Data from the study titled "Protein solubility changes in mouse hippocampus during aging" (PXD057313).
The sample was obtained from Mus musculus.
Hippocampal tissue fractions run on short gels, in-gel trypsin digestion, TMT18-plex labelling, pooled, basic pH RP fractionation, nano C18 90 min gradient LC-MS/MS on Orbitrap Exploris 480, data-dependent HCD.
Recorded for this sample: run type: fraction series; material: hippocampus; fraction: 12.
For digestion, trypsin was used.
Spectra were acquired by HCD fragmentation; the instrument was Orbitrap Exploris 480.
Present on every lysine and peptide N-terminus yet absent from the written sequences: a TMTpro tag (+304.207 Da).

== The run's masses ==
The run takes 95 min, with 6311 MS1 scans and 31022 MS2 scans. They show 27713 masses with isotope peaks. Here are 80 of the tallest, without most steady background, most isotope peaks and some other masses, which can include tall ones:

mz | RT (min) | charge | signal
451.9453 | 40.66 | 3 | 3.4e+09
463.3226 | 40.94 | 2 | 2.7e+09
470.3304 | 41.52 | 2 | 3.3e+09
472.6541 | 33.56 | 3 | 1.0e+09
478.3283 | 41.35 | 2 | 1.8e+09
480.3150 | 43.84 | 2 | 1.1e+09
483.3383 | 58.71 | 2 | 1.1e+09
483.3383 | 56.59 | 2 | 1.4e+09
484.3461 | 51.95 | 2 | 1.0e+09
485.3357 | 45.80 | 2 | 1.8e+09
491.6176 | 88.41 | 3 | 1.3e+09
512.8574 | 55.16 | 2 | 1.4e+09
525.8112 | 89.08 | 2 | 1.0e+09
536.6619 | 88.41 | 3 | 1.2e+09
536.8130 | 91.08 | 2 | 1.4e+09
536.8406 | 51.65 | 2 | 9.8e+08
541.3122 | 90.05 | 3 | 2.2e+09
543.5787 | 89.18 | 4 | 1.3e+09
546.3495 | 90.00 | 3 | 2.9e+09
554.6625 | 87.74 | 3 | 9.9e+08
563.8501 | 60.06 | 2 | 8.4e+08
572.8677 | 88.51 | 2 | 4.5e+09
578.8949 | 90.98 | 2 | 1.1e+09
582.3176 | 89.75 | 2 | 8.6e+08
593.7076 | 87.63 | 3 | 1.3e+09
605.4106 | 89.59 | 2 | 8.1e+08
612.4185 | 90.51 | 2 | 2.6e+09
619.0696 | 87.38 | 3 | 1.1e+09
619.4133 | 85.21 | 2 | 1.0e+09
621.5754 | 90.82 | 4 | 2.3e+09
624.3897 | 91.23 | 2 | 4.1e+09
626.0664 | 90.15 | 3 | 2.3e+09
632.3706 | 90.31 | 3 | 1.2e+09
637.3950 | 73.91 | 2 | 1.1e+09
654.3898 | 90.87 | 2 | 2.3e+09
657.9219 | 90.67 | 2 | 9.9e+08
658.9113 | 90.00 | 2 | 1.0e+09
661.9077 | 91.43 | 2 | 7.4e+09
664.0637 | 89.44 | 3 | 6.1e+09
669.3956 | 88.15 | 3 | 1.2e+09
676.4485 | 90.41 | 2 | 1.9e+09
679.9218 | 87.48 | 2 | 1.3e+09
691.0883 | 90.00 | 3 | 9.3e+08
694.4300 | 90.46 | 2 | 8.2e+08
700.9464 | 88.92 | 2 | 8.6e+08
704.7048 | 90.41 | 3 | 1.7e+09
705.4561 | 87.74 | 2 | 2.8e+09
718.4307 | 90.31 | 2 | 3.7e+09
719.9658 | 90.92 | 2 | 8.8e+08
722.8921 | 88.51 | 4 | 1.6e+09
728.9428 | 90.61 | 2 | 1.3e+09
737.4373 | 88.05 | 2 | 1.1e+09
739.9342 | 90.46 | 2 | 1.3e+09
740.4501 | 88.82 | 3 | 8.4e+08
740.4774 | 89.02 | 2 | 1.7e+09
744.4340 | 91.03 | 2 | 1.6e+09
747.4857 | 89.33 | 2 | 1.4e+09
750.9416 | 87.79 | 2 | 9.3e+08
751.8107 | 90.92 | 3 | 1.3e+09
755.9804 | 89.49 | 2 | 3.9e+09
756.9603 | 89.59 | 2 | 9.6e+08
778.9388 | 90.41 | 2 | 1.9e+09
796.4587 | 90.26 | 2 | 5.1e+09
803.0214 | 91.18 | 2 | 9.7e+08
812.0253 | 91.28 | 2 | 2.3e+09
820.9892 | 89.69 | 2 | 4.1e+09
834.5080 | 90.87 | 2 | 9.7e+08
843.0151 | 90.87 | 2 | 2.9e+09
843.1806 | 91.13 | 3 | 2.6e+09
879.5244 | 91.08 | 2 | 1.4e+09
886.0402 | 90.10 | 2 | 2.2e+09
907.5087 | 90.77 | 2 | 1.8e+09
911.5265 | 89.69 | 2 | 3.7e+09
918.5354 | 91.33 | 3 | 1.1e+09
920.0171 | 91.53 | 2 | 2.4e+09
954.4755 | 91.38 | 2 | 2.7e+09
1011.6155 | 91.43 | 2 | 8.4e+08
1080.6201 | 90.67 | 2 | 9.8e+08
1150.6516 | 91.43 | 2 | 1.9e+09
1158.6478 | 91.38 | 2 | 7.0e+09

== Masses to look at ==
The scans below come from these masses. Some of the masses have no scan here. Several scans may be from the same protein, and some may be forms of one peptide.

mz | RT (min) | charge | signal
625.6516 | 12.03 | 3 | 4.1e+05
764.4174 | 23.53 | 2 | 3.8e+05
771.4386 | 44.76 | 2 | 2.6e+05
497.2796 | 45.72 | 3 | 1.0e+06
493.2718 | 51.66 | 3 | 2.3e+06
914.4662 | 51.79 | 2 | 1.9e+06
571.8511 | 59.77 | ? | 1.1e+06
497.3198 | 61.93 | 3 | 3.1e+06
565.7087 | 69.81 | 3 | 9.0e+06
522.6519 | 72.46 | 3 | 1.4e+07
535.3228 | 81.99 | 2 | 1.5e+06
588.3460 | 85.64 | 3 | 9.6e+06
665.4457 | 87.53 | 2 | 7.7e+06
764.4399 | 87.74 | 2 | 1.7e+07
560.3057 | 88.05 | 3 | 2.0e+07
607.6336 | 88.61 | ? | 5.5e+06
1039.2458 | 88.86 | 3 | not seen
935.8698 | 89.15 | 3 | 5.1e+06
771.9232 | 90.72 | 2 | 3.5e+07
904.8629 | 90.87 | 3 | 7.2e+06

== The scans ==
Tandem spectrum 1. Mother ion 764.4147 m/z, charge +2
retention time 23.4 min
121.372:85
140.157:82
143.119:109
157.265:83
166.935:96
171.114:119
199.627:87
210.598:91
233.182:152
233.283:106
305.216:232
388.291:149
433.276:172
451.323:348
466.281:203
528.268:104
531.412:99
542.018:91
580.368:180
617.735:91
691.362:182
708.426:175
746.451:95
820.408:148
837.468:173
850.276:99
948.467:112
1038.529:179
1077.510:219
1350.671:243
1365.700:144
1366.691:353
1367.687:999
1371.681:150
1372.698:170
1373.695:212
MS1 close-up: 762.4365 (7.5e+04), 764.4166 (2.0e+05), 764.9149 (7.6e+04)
Match: QEEEQEK
Posterior probability: 0.98
From: RNA polymerase-associated protein RTF1 homolog (Rtf1, A2AQ19)
Peak annotations: 305.22 (cleaved tag) | 433.28 (b1) | 451.32 (y1) | 580.37 (y2) | 691.36 (b3) | 708.43 (y3) | 820.41 (b4) | 837.47 (y4) | 948.47 (b5) | 1077.51 (b6)

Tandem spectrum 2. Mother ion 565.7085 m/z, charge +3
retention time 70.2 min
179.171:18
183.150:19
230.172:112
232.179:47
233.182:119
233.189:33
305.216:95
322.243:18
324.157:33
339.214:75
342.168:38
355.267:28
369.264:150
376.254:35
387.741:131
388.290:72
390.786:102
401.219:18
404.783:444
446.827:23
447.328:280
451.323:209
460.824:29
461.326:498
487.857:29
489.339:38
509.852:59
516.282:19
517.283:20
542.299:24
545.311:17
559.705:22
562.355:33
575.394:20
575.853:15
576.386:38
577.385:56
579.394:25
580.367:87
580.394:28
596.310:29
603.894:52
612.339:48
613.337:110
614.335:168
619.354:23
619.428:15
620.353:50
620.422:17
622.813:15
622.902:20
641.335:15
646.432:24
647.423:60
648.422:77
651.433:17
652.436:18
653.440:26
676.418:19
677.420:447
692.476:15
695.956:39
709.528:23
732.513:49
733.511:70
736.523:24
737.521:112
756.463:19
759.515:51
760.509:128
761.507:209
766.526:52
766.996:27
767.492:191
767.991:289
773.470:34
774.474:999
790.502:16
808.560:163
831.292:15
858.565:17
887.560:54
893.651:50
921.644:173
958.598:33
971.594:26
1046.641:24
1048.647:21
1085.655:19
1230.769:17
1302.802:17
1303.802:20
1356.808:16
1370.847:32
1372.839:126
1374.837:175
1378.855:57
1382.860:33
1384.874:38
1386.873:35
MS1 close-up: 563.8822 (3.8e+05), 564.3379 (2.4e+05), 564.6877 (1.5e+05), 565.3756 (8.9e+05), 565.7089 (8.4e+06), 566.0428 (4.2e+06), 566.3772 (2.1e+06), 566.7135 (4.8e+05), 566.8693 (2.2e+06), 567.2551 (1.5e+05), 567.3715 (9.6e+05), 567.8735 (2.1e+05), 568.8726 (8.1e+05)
Match: KALPPEK
Posterior probability: 0.99
From: Heterogeneous nuclear ribonucleoprotein U (Hnrnpu, Q8VEK3)
Peak annotations: 305.22 (cleaved tag) | 324.16 (internal-PPE) | 339.21 (y3++) | 369.26 (b1++) | 387.74 (y4++) | 404.78 (b2++) | 451.32 (y1) | 461.33 (b3++) | 509.85 (b4++) | 559.71 (precursor-H2O+++) | 562.36 (y2-H2O) | 580.37 (y2) | 622.90 (b6++) | 677.42 (y3) | 709.53 (a1) | 737.52 (b1) | 756.46 (y4-H2O) | 774.47 (y4) | 808.56 (b2) | 887.56 (y5) | 893.65 (a3) | 921.64 (b3) | 958.60 (y6)

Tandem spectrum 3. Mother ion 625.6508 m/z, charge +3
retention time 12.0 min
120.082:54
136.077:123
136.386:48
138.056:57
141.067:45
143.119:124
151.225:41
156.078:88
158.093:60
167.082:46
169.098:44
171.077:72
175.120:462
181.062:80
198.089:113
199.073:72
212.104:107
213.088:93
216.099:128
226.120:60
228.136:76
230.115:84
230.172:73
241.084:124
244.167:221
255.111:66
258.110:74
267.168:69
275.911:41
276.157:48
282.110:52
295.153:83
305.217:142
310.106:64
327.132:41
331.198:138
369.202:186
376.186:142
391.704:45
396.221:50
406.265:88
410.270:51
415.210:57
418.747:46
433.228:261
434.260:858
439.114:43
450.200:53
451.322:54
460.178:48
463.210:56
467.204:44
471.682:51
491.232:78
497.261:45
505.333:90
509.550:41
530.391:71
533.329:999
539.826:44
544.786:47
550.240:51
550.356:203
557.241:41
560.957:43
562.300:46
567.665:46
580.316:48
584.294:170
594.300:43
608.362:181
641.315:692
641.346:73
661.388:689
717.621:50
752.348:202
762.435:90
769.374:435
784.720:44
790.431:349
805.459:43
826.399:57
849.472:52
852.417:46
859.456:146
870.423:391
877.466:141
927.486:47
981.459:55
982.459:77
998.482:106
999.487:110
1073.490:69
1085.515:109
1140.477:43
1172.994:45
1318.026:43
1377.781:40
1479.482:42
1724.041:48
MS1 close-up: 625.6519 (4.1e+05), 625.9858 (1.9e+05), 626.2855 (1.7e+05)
Match: EVQESQTQGSQGHR
Posterior probability: 0.99
From: Rho GTPase-activating protein 31 (Arhgap31, A6X8Z5)
Peak annotations: 158.09 (y1-NH3) | 175.12 (y1) | 198.09 (internal-SQ-H2O) | 212.10 (internal-QT-H2O) | 216.10 (internal-SQ) | 228.14 (internal-VQ) | 230.12 (internal-QT) | 258.11 (internal-QE) | 295.15 (y2-NH3) | 305.22 (cleaved tag) | 369.20 (y3) | 376.19 (y7-H2O++) | 406.27 (a1) | 434.26 (b1) | 491.23 (y9-NH3++) | 497.26 (y4) | 505.33 (a2) | 533.33 (b2) | 584.29 (y5) | 641.32 (y6) | 661.39 (b3) | 752.35 (y7-NH3) | 762.44 (a4) | 769.37 (y7) | 790.43 (b4) | 849.47 (a5) | 852.42 (y8-H2O) | 859.46 (b5-H2O) | 870.42 (y8) | 877.47 (b5) | 981.46 (y9-NH3) | 998.48 (y9) | 999.49 (y9 iso1) | 1085.52 (y10)

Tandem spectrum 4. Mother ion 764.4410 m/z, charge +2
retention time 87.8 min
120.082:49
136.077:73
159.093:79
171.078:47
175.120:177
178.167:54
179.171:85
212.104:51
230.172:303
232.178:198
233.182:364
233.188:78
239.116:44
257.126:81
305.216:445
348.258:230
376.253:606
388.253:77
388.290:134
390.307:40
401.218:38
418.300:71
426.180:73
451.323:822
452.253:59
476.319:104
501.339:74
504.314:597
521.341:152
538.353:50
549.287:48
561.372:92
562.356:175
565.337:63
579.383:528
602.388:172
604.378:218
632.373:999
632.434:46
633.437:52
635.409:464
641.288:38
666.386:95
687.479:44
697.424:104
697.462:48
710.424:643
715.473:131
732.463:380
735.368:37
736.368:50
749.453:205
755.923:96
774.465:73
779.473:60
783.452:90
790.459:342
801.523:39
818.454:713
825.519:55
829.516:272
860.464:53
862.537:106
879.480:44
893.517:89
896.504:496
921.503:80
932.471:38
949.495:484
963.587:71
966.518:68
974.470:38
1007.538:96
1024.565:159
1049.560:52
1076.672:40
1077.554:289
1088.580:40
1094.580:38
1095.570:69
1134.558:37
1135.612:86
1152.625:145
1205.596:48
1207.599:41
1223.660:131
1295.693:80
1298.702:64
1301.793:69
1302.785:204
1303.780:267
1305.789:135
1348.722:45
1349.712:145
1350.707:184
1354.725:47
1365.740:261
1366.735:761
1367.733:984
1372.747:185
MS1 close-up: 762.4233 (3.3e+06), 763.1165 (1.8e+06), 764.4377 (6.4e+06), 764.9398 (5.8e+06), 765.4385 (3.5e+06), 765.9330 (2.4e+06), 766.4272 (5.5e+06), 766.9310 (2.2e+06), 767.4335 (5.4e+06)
Match: AQQWMQK
Posterior probability: 0.99
From: Spectrin beta chain (Sptbn4, Q8VIE5)
Peak annotations: 159.09 (imm. W) | 257.13 (internal-QQ) | 305.22 (cleaved tag) | 348.26 (a1) | 376.25 (b1) | 451.32 (y1) | 476.32 (a2) | 504.31 (b2) | 561.37 (y2-H2O) | 562.36 (y2-NH3) | 579.38 (y2) | 604.38 (a3) | 632.37 (b3) | 710.42 (y3) | 755.92 (precursor-NH3++) | 790.46 (a4) | 818.45 (b4) | 879.48 (y4-NH3) | 896.50 (y4) | 921.50 (a5) | 932.47 (b5-NH3) | 949.50 (b5) | 1007.54 (y5-NH3) | 1024.57 (y5) | 1049.56 (a6) | 1077.55 (b6) | 1152.63 (y6)

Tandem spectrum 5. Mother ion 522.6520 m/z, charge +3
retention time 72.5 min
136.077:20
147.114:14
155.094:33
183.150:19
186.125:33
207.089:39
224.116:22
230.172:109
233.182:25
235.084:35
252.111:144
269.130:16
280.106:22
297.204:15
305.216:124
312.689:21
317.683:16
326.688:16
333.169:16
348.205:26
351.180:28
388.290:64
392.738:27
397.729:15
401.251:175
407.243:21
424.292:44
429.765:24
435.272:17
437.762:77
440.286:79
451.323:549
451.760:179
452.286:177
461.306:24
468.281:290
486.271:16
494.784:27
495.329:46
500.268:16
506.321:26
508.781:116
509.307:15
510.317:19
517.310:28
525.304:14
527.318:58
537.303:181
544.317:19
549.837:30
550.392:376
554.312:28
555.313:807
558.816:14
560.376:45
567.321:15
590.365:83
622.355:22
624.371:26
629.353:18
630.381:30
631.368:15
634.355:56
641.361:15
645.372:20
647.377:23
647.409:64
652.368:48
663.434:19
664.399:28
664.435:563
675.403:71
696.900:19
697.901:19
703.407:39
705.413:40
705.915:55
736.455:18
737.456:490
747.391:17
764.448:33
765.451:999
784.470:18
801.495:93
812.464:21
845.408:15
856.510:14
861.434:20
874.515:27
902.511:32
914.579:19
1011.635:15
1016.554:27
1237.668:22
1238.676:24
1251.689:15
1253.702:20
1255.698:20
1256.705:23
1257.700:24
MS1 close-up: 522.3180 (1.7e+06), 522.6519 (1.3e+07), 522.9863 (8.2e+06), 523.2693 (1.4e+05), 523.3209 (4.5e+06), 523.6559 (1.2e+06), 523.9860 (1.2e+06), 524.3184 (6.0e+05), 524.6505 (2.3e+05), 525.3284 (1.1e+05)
Match: YSPLHNVK
Posterior probability: 0.99
From: Prolyl endopeptidase (Prep, Q9QUR6)
Peak annotations: 136.08 (imm. Y) | 224.12 (internal-HN-CO) | 252.11 (internal-HN) | 305.22 (cleaved tag) | 348.21 (internal-PLH) | 351.18 (internal-HNV) | 392.74 (y4-NH3++) | 401.25 (y4++) | 440.29 (a1) | 451.32 (y1) | 451.76 (b5++) | 468.28 (b1) | 500.27 (b6-NH3++) | 506.32 (y6++) | 508.78 (b6++) | 527.32 (a2) | 537.30 (b2-H2O) | 549.84 (y7++) | 550.39 (y2) | 555.31 (b2) | 624.37 (a3) | 634.36 (b3-H2O) | 647.41 (y3-NH3) | 652.37 (b3) | 664.44 (y3) | 737.46 (a4) | 765.45 (b4) | 784.47 (y4-NH3) | 801.50 (y4) | 874.52 (a5) | 902.51 (b5) | 914.58 (y5) | 1011.64 (y6) | 1016.55 (b6)

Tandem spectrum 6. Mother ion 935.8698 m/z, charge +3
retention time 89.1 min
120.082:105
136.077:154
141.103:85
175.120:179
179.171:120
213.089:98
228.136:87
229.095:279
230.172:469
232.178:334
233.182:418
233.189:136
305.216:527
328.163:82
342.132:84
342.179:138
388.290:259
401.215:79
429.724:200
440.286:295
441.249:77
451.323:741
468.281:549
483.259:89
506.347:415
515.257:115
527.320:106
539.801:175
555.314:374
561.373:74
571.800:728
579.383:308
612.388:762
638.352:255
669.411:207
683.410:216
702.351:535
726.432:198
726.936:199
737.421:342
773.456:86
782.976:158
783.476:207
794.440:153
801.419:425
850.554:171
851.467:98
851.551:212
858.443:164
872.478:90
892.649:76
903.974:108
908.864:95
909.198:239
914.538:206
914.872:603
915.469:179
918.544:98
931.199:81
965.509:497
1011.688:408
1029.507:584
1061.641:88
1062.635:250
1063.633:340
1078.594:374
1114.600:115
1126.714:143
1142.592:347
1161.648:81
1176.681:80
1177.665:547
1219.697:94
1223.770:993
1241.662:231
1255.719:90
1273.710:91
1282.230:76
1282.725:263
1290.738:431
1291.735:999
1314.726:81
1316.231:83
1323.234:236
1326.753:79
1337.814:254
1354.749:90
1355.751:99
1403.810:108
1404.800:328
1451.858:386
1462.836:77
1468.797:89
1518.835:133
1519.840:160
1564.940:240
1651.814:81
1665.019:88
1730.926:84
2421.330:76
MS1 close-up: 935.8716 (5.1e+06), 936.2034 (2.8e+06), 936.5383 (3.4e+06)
Match: YSM[Oxidation]VGGNLVINNPDKQK
Posterior probability: 0.99
From: Contactin-1 (Cntn1, P12960)
Peak annotations: 136.08 (imm. Y) | 229.10 (internal-GGN) | 305.22 (cleaved tag) | 328.16 (internal-VGGN) | 342.18 (internal-INN) | 440.29 (a1) | 441.25 (internal-VINN) | 451.32 (y1) | 468.28 (b1) | 506.35 (y3++) | 527.32 (a2) | 555.31 (b2) | 561.37 (y2-H2O) | 579.38 (y2) | 612.39 (y5++) | 638.35 (b3-CH4SO) | 669.41 (y6++) | 702.35 (b3) | 726.43 (y7++) | 726.94 (y7++ iso1) | 737.42 (b4-CH4SO) | 773.46 (internal-PDKQ) | 782.98 (y8++) | 783.48 (y8++ iso1) | 794.44 (b5-CH4SO) | 801.42 (b4) | 851.47 (b6-CH4SO) | 858.44 (b5) | 914.54 (precursor-CH4SO+++) | 914.87 (precursor-CH4SO+++ iso1) | 915.47 (b6) | 965.51 (b7-CH4SO) | 1011.69 (y3) | 1029.51 (b7) | 1078.59 (b8-CH4SO) | 1114.60 (a8) | 1126.71 (y4) | 1142.59 (b8) | 1177.67 (b9-CH4SO) | 1223.77 (y5) | 1241.66 (b9) | 1326.75 (a10) | 1337.81 (y6) | 1354.75 (b10) | 1355.75 (b10 iso1) | 1404.80 (b11-CH4SO) | 1451.86 (y7) | 1468.80 (b11) | 1518.84 (b12-CH4SO) | 1519.84 (b12-CH4SO iso1) | 1564.94 (y8) | 1730.93 (b14-CH4SO)

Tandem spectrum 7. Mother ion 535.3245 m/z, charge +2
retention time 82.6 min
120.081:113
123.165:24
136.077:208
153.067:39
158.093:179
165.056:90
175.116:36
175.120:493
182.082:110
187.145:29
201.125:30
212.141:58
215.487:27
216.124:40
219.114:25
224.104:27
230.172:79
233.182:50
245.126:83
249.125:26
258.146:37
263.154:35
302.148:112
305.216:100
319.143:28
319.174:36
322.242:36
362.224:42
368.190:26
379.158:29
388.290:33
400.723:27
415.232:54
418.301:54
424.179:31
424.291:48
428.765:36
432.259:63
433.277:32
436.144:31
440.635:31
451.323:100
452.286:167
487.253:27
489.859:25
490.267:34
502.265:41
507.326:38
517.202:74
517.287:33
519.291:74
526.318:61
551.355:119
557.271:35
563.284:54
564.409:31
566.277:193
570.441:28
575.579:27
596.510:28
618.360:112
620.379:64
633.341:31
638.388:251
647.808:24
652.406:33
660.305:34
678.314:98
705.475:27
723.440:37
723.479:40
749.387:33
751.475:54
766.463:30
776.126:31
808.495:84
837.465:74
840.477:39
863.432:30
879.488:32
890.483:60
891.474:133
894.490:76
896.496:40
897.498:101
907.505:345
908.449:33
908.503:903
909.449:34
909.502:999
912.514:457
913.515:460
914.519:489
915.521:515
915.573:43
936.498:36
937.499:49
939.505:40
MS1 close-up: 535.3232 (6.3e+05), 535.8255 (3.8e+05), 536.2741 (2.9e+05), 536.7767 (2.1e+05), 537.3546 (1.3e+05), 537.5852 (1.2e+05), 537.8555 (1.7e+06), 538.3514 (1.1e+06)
Match: FVSIGSR
Posterior probability: 0.90
From: Nuclear factor 1 (Nfix, Q5CZY4)
Peak annotations: 120.08 (imm. F) | 158.09 (y1-NH3) | 175.12 (y1) | 245.13 (y2-NH3) | 258.15 (internal-SIG) | 302.15 (y3-NH3) | 305.22 (cleaved tag) | 319.17 (y3) | 415.23 (y4-NH3) | 424.29 (a1) | 432.26 (y4) | 452.29 (b1) | 502.27 (y5-NH3) | 519.29 (y5) | 526.32 (precursor-H2O++) | 551.36 (b2) | 618.36 (y6) | 620.38 (b3-H2O) | 638.39 (b3) | 723.48 (a4) | 751.48 (b4) | 808.50 (b5)

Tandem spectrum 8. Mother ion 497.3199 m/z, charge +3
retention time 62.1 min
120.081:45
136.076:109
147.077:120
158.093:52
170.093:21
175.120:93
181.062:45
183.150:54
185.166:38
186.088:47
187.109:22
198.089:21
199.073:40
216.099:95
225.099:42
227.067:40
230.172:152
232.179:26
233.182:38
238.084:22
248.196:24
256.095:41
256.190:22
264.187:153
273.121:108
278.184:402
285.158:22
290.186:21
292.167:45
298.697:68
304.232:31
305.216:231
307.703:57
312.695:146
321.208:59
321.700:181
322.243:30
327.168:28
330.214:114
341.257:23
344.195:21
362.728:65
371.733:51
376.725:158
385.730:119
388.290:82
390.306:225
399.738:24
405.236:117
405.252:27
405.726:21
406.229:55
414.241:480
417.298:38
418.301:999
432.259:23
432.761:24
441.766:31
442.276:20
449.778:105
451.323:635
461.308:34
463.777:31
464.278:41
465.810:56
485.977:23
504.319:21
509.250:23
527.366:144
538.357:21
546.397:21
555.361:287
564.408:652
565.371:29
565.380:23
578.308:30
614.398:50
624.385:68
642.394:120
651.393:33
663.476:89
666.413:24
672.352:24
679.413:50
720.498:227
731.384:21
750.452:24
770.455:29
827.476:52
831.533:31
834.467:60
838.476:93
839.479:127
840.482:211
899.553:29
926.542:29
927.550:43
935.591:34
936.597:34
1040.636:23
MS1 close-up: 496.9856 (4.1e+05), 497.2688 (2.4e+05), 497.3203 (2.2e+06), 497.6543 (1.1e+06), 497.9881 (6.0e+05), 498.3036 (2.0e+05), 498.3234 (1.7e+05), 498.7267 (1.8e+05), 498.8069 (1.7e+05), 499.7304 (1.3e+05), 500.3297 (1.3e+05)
Match: LHSQGVLK
Posterior probability: 0.99
From: Gamma-tubulin complex component 3 (Tubgcp3, P58854)
Peak annotations: 158.09 (internal-QG-CO) | 186.09 (internal-QG) | 198.09 (internal-SQ-H2O) | 216.10 (internal-SQ) | 225.10 (internal-HS) | 273.12 (internal-SQG) | 278.18 (b2++) | 285.16 (internal-QGV) | 305.22 (cleaved tag) | 312.70 (b3-H2O++) | 321.70 (b3++) | 376.73 (b4-H2O++) | 385.73 (b4++) | 390.31 (a1) | 405.24 (b5-H2O++) | 405.73 (b5-NH3++) | 414.24 (b5++) | 418.30 (b1) | 451.32 (y1) | 463.78 (b6++) | 527.37 (a2) | 546.40 (y2-H2O) | 555.36 (b2) | 564.41 (y2) | 614.40 (a3) | 624.39 (b3-H2O) | 642.39 (b3) | 663.48 (y3) | 720.50 (y4) | 770.46 (b4) | 827.48 (b5) | 831.53 (y5-NH3) | 926.54 (b6) | 935.59 (y6) | 936.60 (y6 iso1)

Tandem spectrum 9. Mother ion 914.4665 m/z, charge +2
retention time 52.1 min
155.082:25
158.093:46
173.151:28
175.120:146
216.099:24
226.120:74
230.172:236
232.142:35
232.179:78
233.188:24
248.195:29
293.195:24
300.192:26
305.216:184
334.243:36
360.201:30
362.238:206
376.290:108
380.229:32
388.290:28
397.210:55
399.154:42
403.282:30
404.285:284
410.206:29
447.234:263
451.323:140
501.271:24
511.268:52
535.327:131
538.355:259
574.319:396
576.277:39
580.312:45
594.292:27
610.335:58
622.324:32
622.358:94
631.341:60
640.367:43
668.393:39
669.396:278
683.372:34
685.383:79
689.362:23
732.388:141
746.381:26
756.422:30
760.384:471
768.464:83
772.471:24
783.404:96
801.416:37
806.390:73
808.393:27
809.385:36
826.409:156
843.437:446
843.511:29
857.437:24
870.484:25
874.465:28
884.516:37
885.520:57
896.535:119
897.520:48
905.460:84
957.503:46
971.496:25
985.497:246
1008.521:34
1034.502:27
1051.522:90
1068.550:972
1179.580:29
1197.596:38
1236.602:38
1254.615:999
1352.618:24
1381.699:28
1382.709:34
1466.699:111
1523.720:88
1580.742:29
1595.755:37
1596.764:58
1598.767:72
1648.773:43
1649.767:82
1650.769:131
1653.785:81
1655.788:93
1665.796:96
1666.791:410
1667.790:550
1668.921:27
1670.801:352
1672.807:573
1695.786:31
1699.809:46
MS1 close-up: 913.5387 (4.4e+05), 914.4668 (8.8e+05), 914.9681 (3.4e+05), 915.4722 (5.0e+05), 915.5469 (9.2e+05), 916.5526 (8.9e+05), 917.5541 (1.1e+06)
Match: GPDGEPQPGLESQGR
Posterior probability: 0.99
From: Voltage-dependent N-type calcium channel subunit alpha-1B (Cacna1b, O55017)
Peak annotations: 155.08 (internal-PG) | 158.09 (y1-NH3) | 175.12 (y1) | 216.10 (internal-SQ) | 226.12 (internal-PQ) | 232.14 (y2) | 305.22 (cleaved tag) | 334.24 (a1) | 360.20 (y3) | 362.24 (b1) | 397.21 (internal-PGLE) | 399.15 (internal-PDGE) | 447.23 (y4) | 574.32 (b3) | 576.28 (y5) | 622.32 (internal-PQPGLE) | 631.34 (b4) | 689.36 (y6) | 732.39 (a5) | 746.38 (y7) | 760.38 (b5) | 826.41 (y8-NH3) | 843.44 (y8) | 857.44 (b6) | 905.46 (precursor-H2O++) | 957.50 (a7) | 971.50 (y9) | 985.50 (b7) | 1051.52 (y10-NH3) | 1068.55 (y10) | 1179.58 (y11-H2O) | 1197.60 (y11) | 1236.60 (y12-H2O) | 1254.62 (y12) | 1352.62 (y13-NH3) | 1381.70 (b11) | 1382.71 (b11 iso1) | 1466.70 (y14)

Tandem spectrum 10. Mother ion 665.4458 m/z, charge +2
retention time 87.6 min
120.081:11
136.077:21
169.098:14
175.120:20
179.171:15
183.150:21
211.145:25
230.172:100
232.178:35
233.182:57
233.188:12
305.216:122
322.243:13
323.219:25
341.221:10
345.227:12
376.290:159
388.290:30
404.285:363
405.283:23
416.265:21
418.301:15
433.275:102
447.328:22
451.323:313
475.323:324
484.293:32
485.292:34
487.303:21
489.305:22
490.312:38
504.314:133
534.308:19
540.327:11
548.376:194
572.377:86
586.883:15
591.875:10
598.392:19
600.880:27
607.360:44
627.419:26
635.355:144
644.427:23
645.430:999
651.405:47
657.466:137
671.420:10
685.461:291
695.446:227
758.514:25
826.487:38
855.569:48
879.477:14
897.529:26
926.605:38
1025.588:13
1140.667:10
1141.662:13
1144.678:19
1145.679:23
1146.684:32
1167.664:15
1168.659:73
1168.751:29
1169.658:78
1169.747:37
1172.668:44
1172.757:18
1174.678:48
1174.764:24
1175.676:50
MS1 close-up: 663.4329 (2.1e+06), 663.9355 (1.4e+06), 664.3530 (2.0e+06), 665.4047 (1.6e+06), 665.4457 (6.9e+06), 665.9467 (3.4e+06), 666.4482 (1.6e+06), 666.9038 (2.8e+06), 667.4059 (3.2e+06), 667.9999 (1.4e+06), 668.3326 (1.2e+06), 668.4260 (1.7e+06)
Match: VAPIPPK
Posterior probability: 0.85
Other candidates: VAPLPPK [0.10]
I/L variants: identical fragment masses.
From: Rho GTPase-activating protein 44 (Arhgap44, Q5SSM3) (or a close relative)
Peak annotations (top candidate): 169.10 (internal-AP) | 183.15 (internal-PI-CO) | 211.15 (internal-PI) | 305.22 (cleaved tag) | 376.29 (a1) | 404.29 (b1) | 447.33 (a2) | 451.32 (y1) | 475.32 (b2) | 548.38 (y2) | 572.38 (b3) | 627.42 (y3-H2O) | 645.43 (y3) | 657.47 (a4) | 685.46 (b4) | 758.51 (y4) | 855.57 (y5) | 926.61 (y6)

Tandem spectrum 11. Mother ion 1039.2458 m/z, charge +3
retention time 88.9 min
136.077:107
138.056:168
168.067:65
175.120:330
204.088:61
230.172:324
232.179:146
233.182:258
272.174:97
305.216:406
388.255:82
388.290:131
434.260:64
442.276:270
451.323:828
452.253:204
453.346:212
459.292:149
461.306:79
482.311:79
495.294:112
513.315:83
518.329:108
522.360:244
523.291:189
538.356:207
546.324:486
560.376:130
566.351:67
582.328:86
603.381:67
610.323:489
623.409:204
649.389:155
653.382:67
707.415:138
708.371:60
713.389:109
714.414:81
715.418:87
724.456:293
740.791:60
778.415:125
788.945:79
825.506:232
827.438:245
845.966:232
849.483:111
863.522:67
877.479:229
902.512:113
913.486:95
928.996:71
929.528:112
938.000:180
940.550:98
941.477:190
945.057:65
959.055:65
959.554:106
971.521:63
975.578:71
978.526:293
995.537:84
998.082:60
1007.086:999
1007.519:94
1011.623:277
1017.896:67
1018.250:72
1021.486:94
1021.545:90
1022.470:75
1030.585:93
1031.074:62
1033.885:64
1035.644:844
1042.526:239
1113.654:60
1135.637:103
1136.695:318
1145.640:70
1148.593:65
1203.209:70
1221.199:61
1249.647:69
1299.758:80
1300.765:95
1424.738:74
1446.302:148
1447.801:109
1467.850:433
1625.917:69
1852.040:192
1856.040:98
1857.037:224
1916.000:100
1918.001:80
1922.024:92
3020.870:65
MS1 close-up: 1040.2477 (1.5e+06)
Match: HAAENPGKYNILGTNTIM[Oxidation]DK
Posterior probability: 0.99
From: Heterogeneous nuclear ribonucleoprotein U (Hnrnpu, Q8VEK3)
Peak annotations: 136.08 (imm. Y) | 305.22 (cleaved tag) | 442.28 (b1) | 451.32 (y1) | 513.32 (b2) | 566.35 (y2) | 649.39 (y3-CH4SO) | 707.42 (b8++) | 713.39 (b4) | 788.95 (b9++) | 827.44 (b5) | 845.97 (b10++) | 863.52 (y5-CH4SO) | 902.51 (b11++) | 959.06 (b12++) | 959.55 (b12++ iso1) | 1135.64 (y8-CH4SO) | 1145.64 (b16++)

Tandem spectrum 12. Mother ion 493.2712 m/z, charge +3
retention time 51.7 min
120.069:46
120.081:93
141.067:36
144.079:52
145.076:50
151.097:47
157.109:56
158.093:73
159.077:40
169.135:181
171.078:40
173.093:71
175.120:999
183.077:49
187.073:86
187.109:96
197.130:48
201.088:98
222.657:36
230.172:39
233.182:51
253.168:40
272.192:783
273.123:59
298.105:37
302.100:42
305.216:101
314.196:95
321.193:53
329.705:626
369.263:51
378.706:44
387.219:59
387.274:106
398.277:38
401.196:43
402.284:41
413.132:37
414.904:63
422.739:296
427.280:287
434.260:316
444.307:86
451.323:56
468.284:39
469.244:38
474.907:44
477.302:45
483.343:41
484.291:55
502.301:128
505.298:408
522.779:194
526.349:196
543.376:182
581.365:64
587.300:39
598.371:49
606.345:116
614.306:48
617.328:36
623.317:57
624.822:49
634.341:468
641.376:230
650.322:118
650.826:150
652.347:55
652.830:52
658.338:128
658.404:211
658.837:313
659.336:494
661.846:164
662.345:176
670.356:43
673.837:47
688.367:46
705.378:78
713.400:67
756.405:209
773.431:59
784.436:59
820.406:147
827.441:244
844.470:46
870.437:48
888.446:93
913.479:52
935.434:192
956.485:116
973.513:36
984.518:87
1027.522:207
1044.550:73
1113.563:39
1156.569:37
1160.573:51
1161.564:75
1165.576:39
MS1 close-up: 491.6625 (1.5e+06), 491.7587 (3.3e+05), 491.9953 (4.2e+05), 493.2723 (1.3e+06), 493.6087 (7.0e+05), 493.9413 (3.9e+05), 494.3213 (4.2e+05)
Match: EAEADDVLRR
Posterior probability: 0.99
From: Voltage-dependent N-type calcium channel subunit alpha-1B (Cacna1b, O55017)
Peak annotations: 157.11 (y1-H2O) | 158.09 (y1-NH3) | 159.08 (internal-AD-CO) | 173.09 (internal-AE-CO) | 175.12 (y1) | 183.08 (internal-AE-H2O) | 187.07 (internal-AD) | 201.09 (internal-AE) | 222.66 (y3++) | 272.19 (y4++) | 302.10 (internal-ADD) | 305.22 (cleaved tag) | 314.20 (y2-NH3) | 321.19 (y5-NH3++) | 329.71 (y5++) | 369.26 (internal-VLR) | 378.71 (y6-NH3++) | 387.22 (y6++) | 422.74 (y7++) | 427.28 (y3-NH3) | 434.26 (b1) | 444.31 (y3) | 477.30 (a2) | 484.29 (internal-DVLR) | 505.30 (b2) | 522.78 (y9++) | 526.35 (y4-NH3) | 543.38 (y4) | 606.35 (a3) | 634.34 (b3) | 641.38 (y5-NH3) | 652.35 (b9++) | 658.40 (y5) | 705.38 (b4) | 756.41 (y6-NH3) | 773.43 (y6) | 820.41 (b5) | 827.44 (y7-NH3) | 844.47 (y7) | 935.43 (b6) | 956.49 (y8-NH3) | 973.51 (y8) | 1027.52 (y9-NH3) | 1044.55 (y9)

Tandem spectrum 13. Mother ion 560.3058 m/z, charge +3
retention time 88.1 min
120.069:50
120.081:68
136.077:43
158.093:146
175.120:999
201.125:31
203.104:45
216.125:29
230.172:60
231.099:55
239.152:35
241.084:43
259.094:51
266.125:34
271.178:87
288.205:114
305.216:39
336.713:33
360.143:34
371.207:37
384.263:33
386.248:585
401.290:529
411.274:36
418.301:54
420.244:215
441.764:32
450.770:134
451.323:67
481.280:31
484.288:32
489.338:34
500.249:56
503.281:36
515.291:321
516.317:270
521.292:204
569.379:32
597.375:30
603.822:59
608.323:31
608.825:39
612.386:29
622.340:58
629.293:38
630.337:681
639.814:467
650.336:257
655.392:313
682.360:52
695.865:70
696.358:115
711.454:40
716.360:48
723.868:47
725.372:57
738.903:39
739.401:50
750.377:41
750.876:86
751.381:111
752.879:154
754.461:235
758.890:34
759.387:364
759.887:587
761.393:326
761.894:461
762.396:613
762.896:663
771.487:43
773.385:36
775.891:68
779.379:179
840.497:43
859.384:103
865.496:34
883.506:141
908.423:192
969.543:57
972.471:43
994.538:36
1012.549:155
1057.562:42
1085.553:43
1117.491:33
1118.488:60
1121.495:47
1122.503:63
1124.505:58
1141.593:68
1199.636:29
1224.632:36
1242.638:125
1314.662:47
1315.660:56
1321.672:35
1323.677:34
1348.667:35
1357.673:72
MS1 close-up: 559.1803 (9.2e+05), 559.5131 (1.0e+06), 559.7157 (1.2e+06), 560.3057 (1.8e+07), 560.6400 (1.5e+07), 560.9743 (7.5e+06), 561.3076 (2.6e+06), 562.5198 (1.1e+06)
Match: DTEEEVRDIIR
Posterior probability: 0.99
From: Ryanodine receptor 2 (Ryr2, E9Q401)
Peak annotations: 158.09 (y1-NH3) | 175.12 (y1) | 203.10 (internal-TE-CO) | 231.10 (internal-TE) | 241.08 (internal-EE-H2O) | 259.09 (internal-EE) | 271.18 (y2-NH3) | 288.21 (y2) | 305.22 (cleaved tag) | 336.71 (y5++) | 360.14 (internal-TEE) | 371.21 (internal-VRD) | 384.26 (y3-NH3) | 386.25 (y6++) | 401.29 (y3) | 420.24 (b1) | 441.76 (y7-H2O++) | 450.77 (y7++) | 484.29 (internal-VRDI) | 500.25 (internal-EVRD) | 503.28 (b2-H2O) | 515.29 (y8++) | 516.32 (y4) | 521.29 (b2) | 622.34 (a3) | 630.34 (y10++) | 639.81 (b8++) | 650.34 (b3) | 655.39 (y5-NH3) | 696.36 (b9++) | 751.38 (a4) | 754.46 (y6-NH3) | 771.49 (y6) | 779.38 (b4) | 883.51 (y7-NH3) | 908.42 (b5) | 1012.55 (y8-NH3) | 1141.59 (y9-NH3) | 1242.64 (y10-NH3)

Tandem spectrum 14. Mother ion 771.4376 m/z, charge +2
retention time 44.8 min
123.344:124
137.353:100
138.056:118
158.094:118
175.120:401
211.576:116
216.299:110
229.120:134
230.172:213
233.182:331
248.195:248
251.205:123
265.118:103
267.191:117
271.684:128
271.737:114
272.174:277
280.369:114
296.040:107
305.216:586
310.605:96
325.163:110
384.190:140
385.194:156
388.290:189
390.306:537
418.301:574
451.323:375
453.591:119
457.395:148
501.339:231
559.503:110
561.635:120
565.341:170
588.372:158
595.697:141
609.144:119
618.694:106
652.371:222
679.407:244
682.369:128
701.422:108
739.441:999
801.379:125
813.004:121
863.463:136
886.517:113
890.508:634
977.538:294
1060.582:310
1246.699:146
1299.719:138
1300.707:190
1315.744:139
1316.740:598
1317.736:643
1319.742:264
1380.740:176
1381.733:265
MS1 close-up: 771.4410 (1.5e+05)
Match: IM[Oxidation]SPNNNK
Posterior probability: 0.95
From: Tyrosine-protein kinase BAZ1B (Baz1b, Q9Z277)
Peak annotations: 305.22 (cleaved tag) | 390.31 (a1) | 418.30 (b1) | 451.32 (y1) | 501.34 (b2-CH4SO) | 565.34 (b2) | 588.37 (b3-CH4SO) | 652.37 (b3) | 679.41 (y3) | 739.44 (precursor-CH4SO++) | 863.46 (b5) | 890.51 (y5) | 977.54 (y6) | 1060.58 (y7-CH4SO)

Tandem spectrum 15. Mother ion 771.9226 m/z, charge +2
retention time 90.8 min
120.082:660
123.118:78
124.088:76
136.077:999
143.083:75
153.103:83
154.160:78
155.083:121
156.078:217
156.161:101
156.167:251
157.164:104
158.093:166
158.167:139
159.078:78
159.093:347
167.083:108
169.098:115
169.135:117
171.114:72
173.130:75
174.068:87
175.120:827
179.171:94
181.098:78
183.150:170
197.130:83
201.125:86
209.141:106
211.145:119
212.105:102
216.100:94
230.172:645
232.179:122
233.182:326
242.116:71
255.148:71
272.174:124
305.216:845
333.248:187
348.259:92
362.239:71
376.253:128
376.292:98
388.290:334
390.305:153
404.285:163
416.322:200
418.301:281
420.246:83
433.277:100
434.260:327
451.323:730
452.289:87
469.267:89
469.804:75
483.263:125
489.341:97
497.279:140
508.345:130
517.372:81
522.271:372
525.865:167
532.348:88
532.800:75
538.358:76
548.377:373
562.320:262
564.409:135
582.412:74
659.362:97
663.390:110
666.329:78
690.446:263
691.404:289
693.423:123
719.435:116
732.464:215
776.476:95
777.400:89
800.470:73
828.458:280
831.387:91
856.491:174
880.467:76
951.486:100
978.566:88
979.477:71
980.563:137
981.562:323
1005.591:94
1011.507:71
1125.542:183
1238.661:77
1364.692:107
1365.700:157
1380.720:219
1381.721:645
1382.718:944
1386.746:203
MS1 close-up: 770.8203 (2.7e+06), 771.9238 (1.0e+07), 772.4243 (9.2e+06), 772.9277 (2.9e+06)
Match: INMLTAGYAER
Posterior probability: 0.99
From: Connector enhancer of kinase suppressor of ras 2 (Cnksr2, Q80YA9)
Peak annotations: 136.08 (imm. Y) | 158.09 (y1-NH3) | 175.12 (y1) | 305.22 (cleaved tag) | 390.31 (a1) | 418.30 (b1) | 532.35 (b2) | 663.39 (b3) | 666.33 (y6) | 776.48 (b4) | 880.47 (y8) | 1005.59 (b7) | 1011.51 (y9) | 1125.54 (y10)

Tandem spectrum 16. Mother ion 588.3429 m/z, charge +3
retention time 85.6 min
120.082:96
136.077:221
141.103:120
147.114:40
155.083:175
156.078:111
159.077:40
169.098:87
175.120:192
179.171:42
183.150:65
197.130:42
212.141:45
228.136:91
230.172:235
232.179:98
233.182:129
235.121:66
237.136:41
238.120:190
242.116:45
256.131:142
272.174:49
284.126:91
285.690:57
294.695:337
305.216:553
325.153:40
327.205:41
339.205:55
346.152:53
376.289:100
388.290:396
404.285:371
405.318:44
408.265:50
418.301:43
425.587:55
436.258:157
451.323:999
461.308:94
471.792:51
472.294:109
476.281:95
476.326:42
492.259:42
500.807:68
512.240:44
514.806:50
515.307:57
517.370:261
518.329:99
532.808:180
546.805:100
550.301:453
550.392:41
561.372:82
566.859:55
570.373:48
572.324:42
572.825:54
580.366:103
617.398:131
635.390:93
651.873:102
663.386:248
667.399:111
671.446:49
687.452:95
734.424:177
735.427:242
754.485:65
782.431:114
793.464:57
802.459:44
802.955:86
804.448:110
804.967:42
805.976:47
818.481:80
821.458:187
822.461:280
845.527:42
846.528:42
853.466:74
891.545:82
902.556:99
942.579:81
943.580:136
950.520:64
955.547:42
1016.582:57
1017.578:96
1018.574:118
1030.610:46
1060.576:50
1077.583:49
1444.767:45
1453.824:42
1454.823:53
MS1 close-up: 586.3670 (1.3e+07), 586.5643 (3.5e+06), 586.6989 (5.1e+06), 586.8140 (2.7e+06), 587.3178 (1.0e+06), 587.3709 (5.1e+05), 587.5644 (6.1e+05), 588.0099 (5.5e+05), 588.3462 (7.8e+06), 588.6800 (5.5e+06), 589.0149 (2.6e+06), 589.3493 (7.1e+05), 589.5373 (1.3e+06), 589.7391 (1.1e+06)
Match: MNIASPGTVHK
Posterior probability: 0.90
From: SNF-related serine/threonine-protein kinase (Snrk, Q8VDU5)
Peak annotations: 238.12 (internal-ASP-H2O) | 242.12 (internal-SPG) | 256.13 (internal-ASP) | 294.70 (y2++) | 305.22 (cleaved tag) | 408.27 (a1) | 436.26 (b1) | 451.32 (y1) | 471.79 (y6++) | 492.26 (internal-PGTVH) | 515.31 (y7++) | 550.30 (b2) | 570.37 (y2-H2O) | 635.39 (a3) | 663.39 (b3) | 687.45 (y3) | 734.42 (b4) | 793.46 (a5) | 821.46 (b5) | 845.53 (y5) | 846.53 (y5 iso1) | 942.58 (y6)

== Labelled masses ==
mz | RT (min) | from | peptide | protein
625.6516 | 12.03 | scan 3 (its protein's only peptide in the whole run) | EVQESQTQGSQGHR | Arhgap31 (rests on one peptide)
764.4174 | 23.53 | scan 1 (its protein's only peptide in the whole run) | QEEEQEK | Rtf1 (rests on one peptide)
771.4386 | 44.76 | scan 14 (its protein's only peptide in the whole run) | IM[Oxidation]SPNNNK | Baz1b (rests on one peptide)
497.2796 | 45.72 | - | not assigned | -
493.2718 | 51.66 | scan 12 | EAEADDVLRR | Cacna1b
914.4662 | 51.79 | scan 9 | GPDGEPQPGLESQGR | Cacna1b
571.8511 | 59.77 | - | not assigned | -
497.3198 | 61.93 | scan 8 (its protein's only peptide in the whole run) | LHSQGVLK | Tubgcp3 (rests on one peptide)
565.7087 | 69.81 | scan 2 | KALPPEK | Hnrnpu
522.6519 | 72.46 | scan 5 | YSPLHNVK | Prep
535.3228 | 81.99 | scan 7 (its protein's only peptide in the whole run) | FVSIGSR | Nfix (rests on one peptide)
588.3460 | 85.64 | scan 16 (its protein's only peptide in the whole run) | MNIASPGTVHK | Snrk (rests on one peptide)
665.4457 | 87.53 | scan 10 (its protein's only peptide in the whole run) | VAPIPPK | Arhgap44 (or a close relative) (rests on one peptide)
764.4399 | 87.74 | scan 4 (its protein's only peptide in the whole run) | AQQWMQK | Sptbn4 (rests on one peptide)
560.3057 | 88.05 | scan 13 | DTEEEVRDIIR | Ryr2
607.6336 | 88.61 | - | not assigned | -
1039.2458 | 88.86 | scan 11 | HAAENPGKYNILGTNTIM[Oxidation]DK | Hnrnpu
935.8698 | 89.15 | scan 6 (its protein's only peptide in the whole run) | YSM[Oxidation]VGGNLVINNPDKQK | Cntn1 (rests on one peptide)
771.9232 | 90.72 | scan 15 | INMLTAGYAER | Cnksr2
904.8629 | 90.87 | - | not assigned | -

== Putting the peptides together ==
- Scans 2 and 11: 2 peptides of Heterogeneous nuclear ribonucleoprotein U (Hnrnpu, Q8VEK3). These scans cover residues 493-512 and 651-657 of its 800 residues.
- Scans 9 and 12: 2 peptides of Voltage-dependent N-type calcium channel subunit alpha-1B (Cacna1b, O55017). These scans cover residues 1099-1108 and 1975-1989 of its 2327 residues.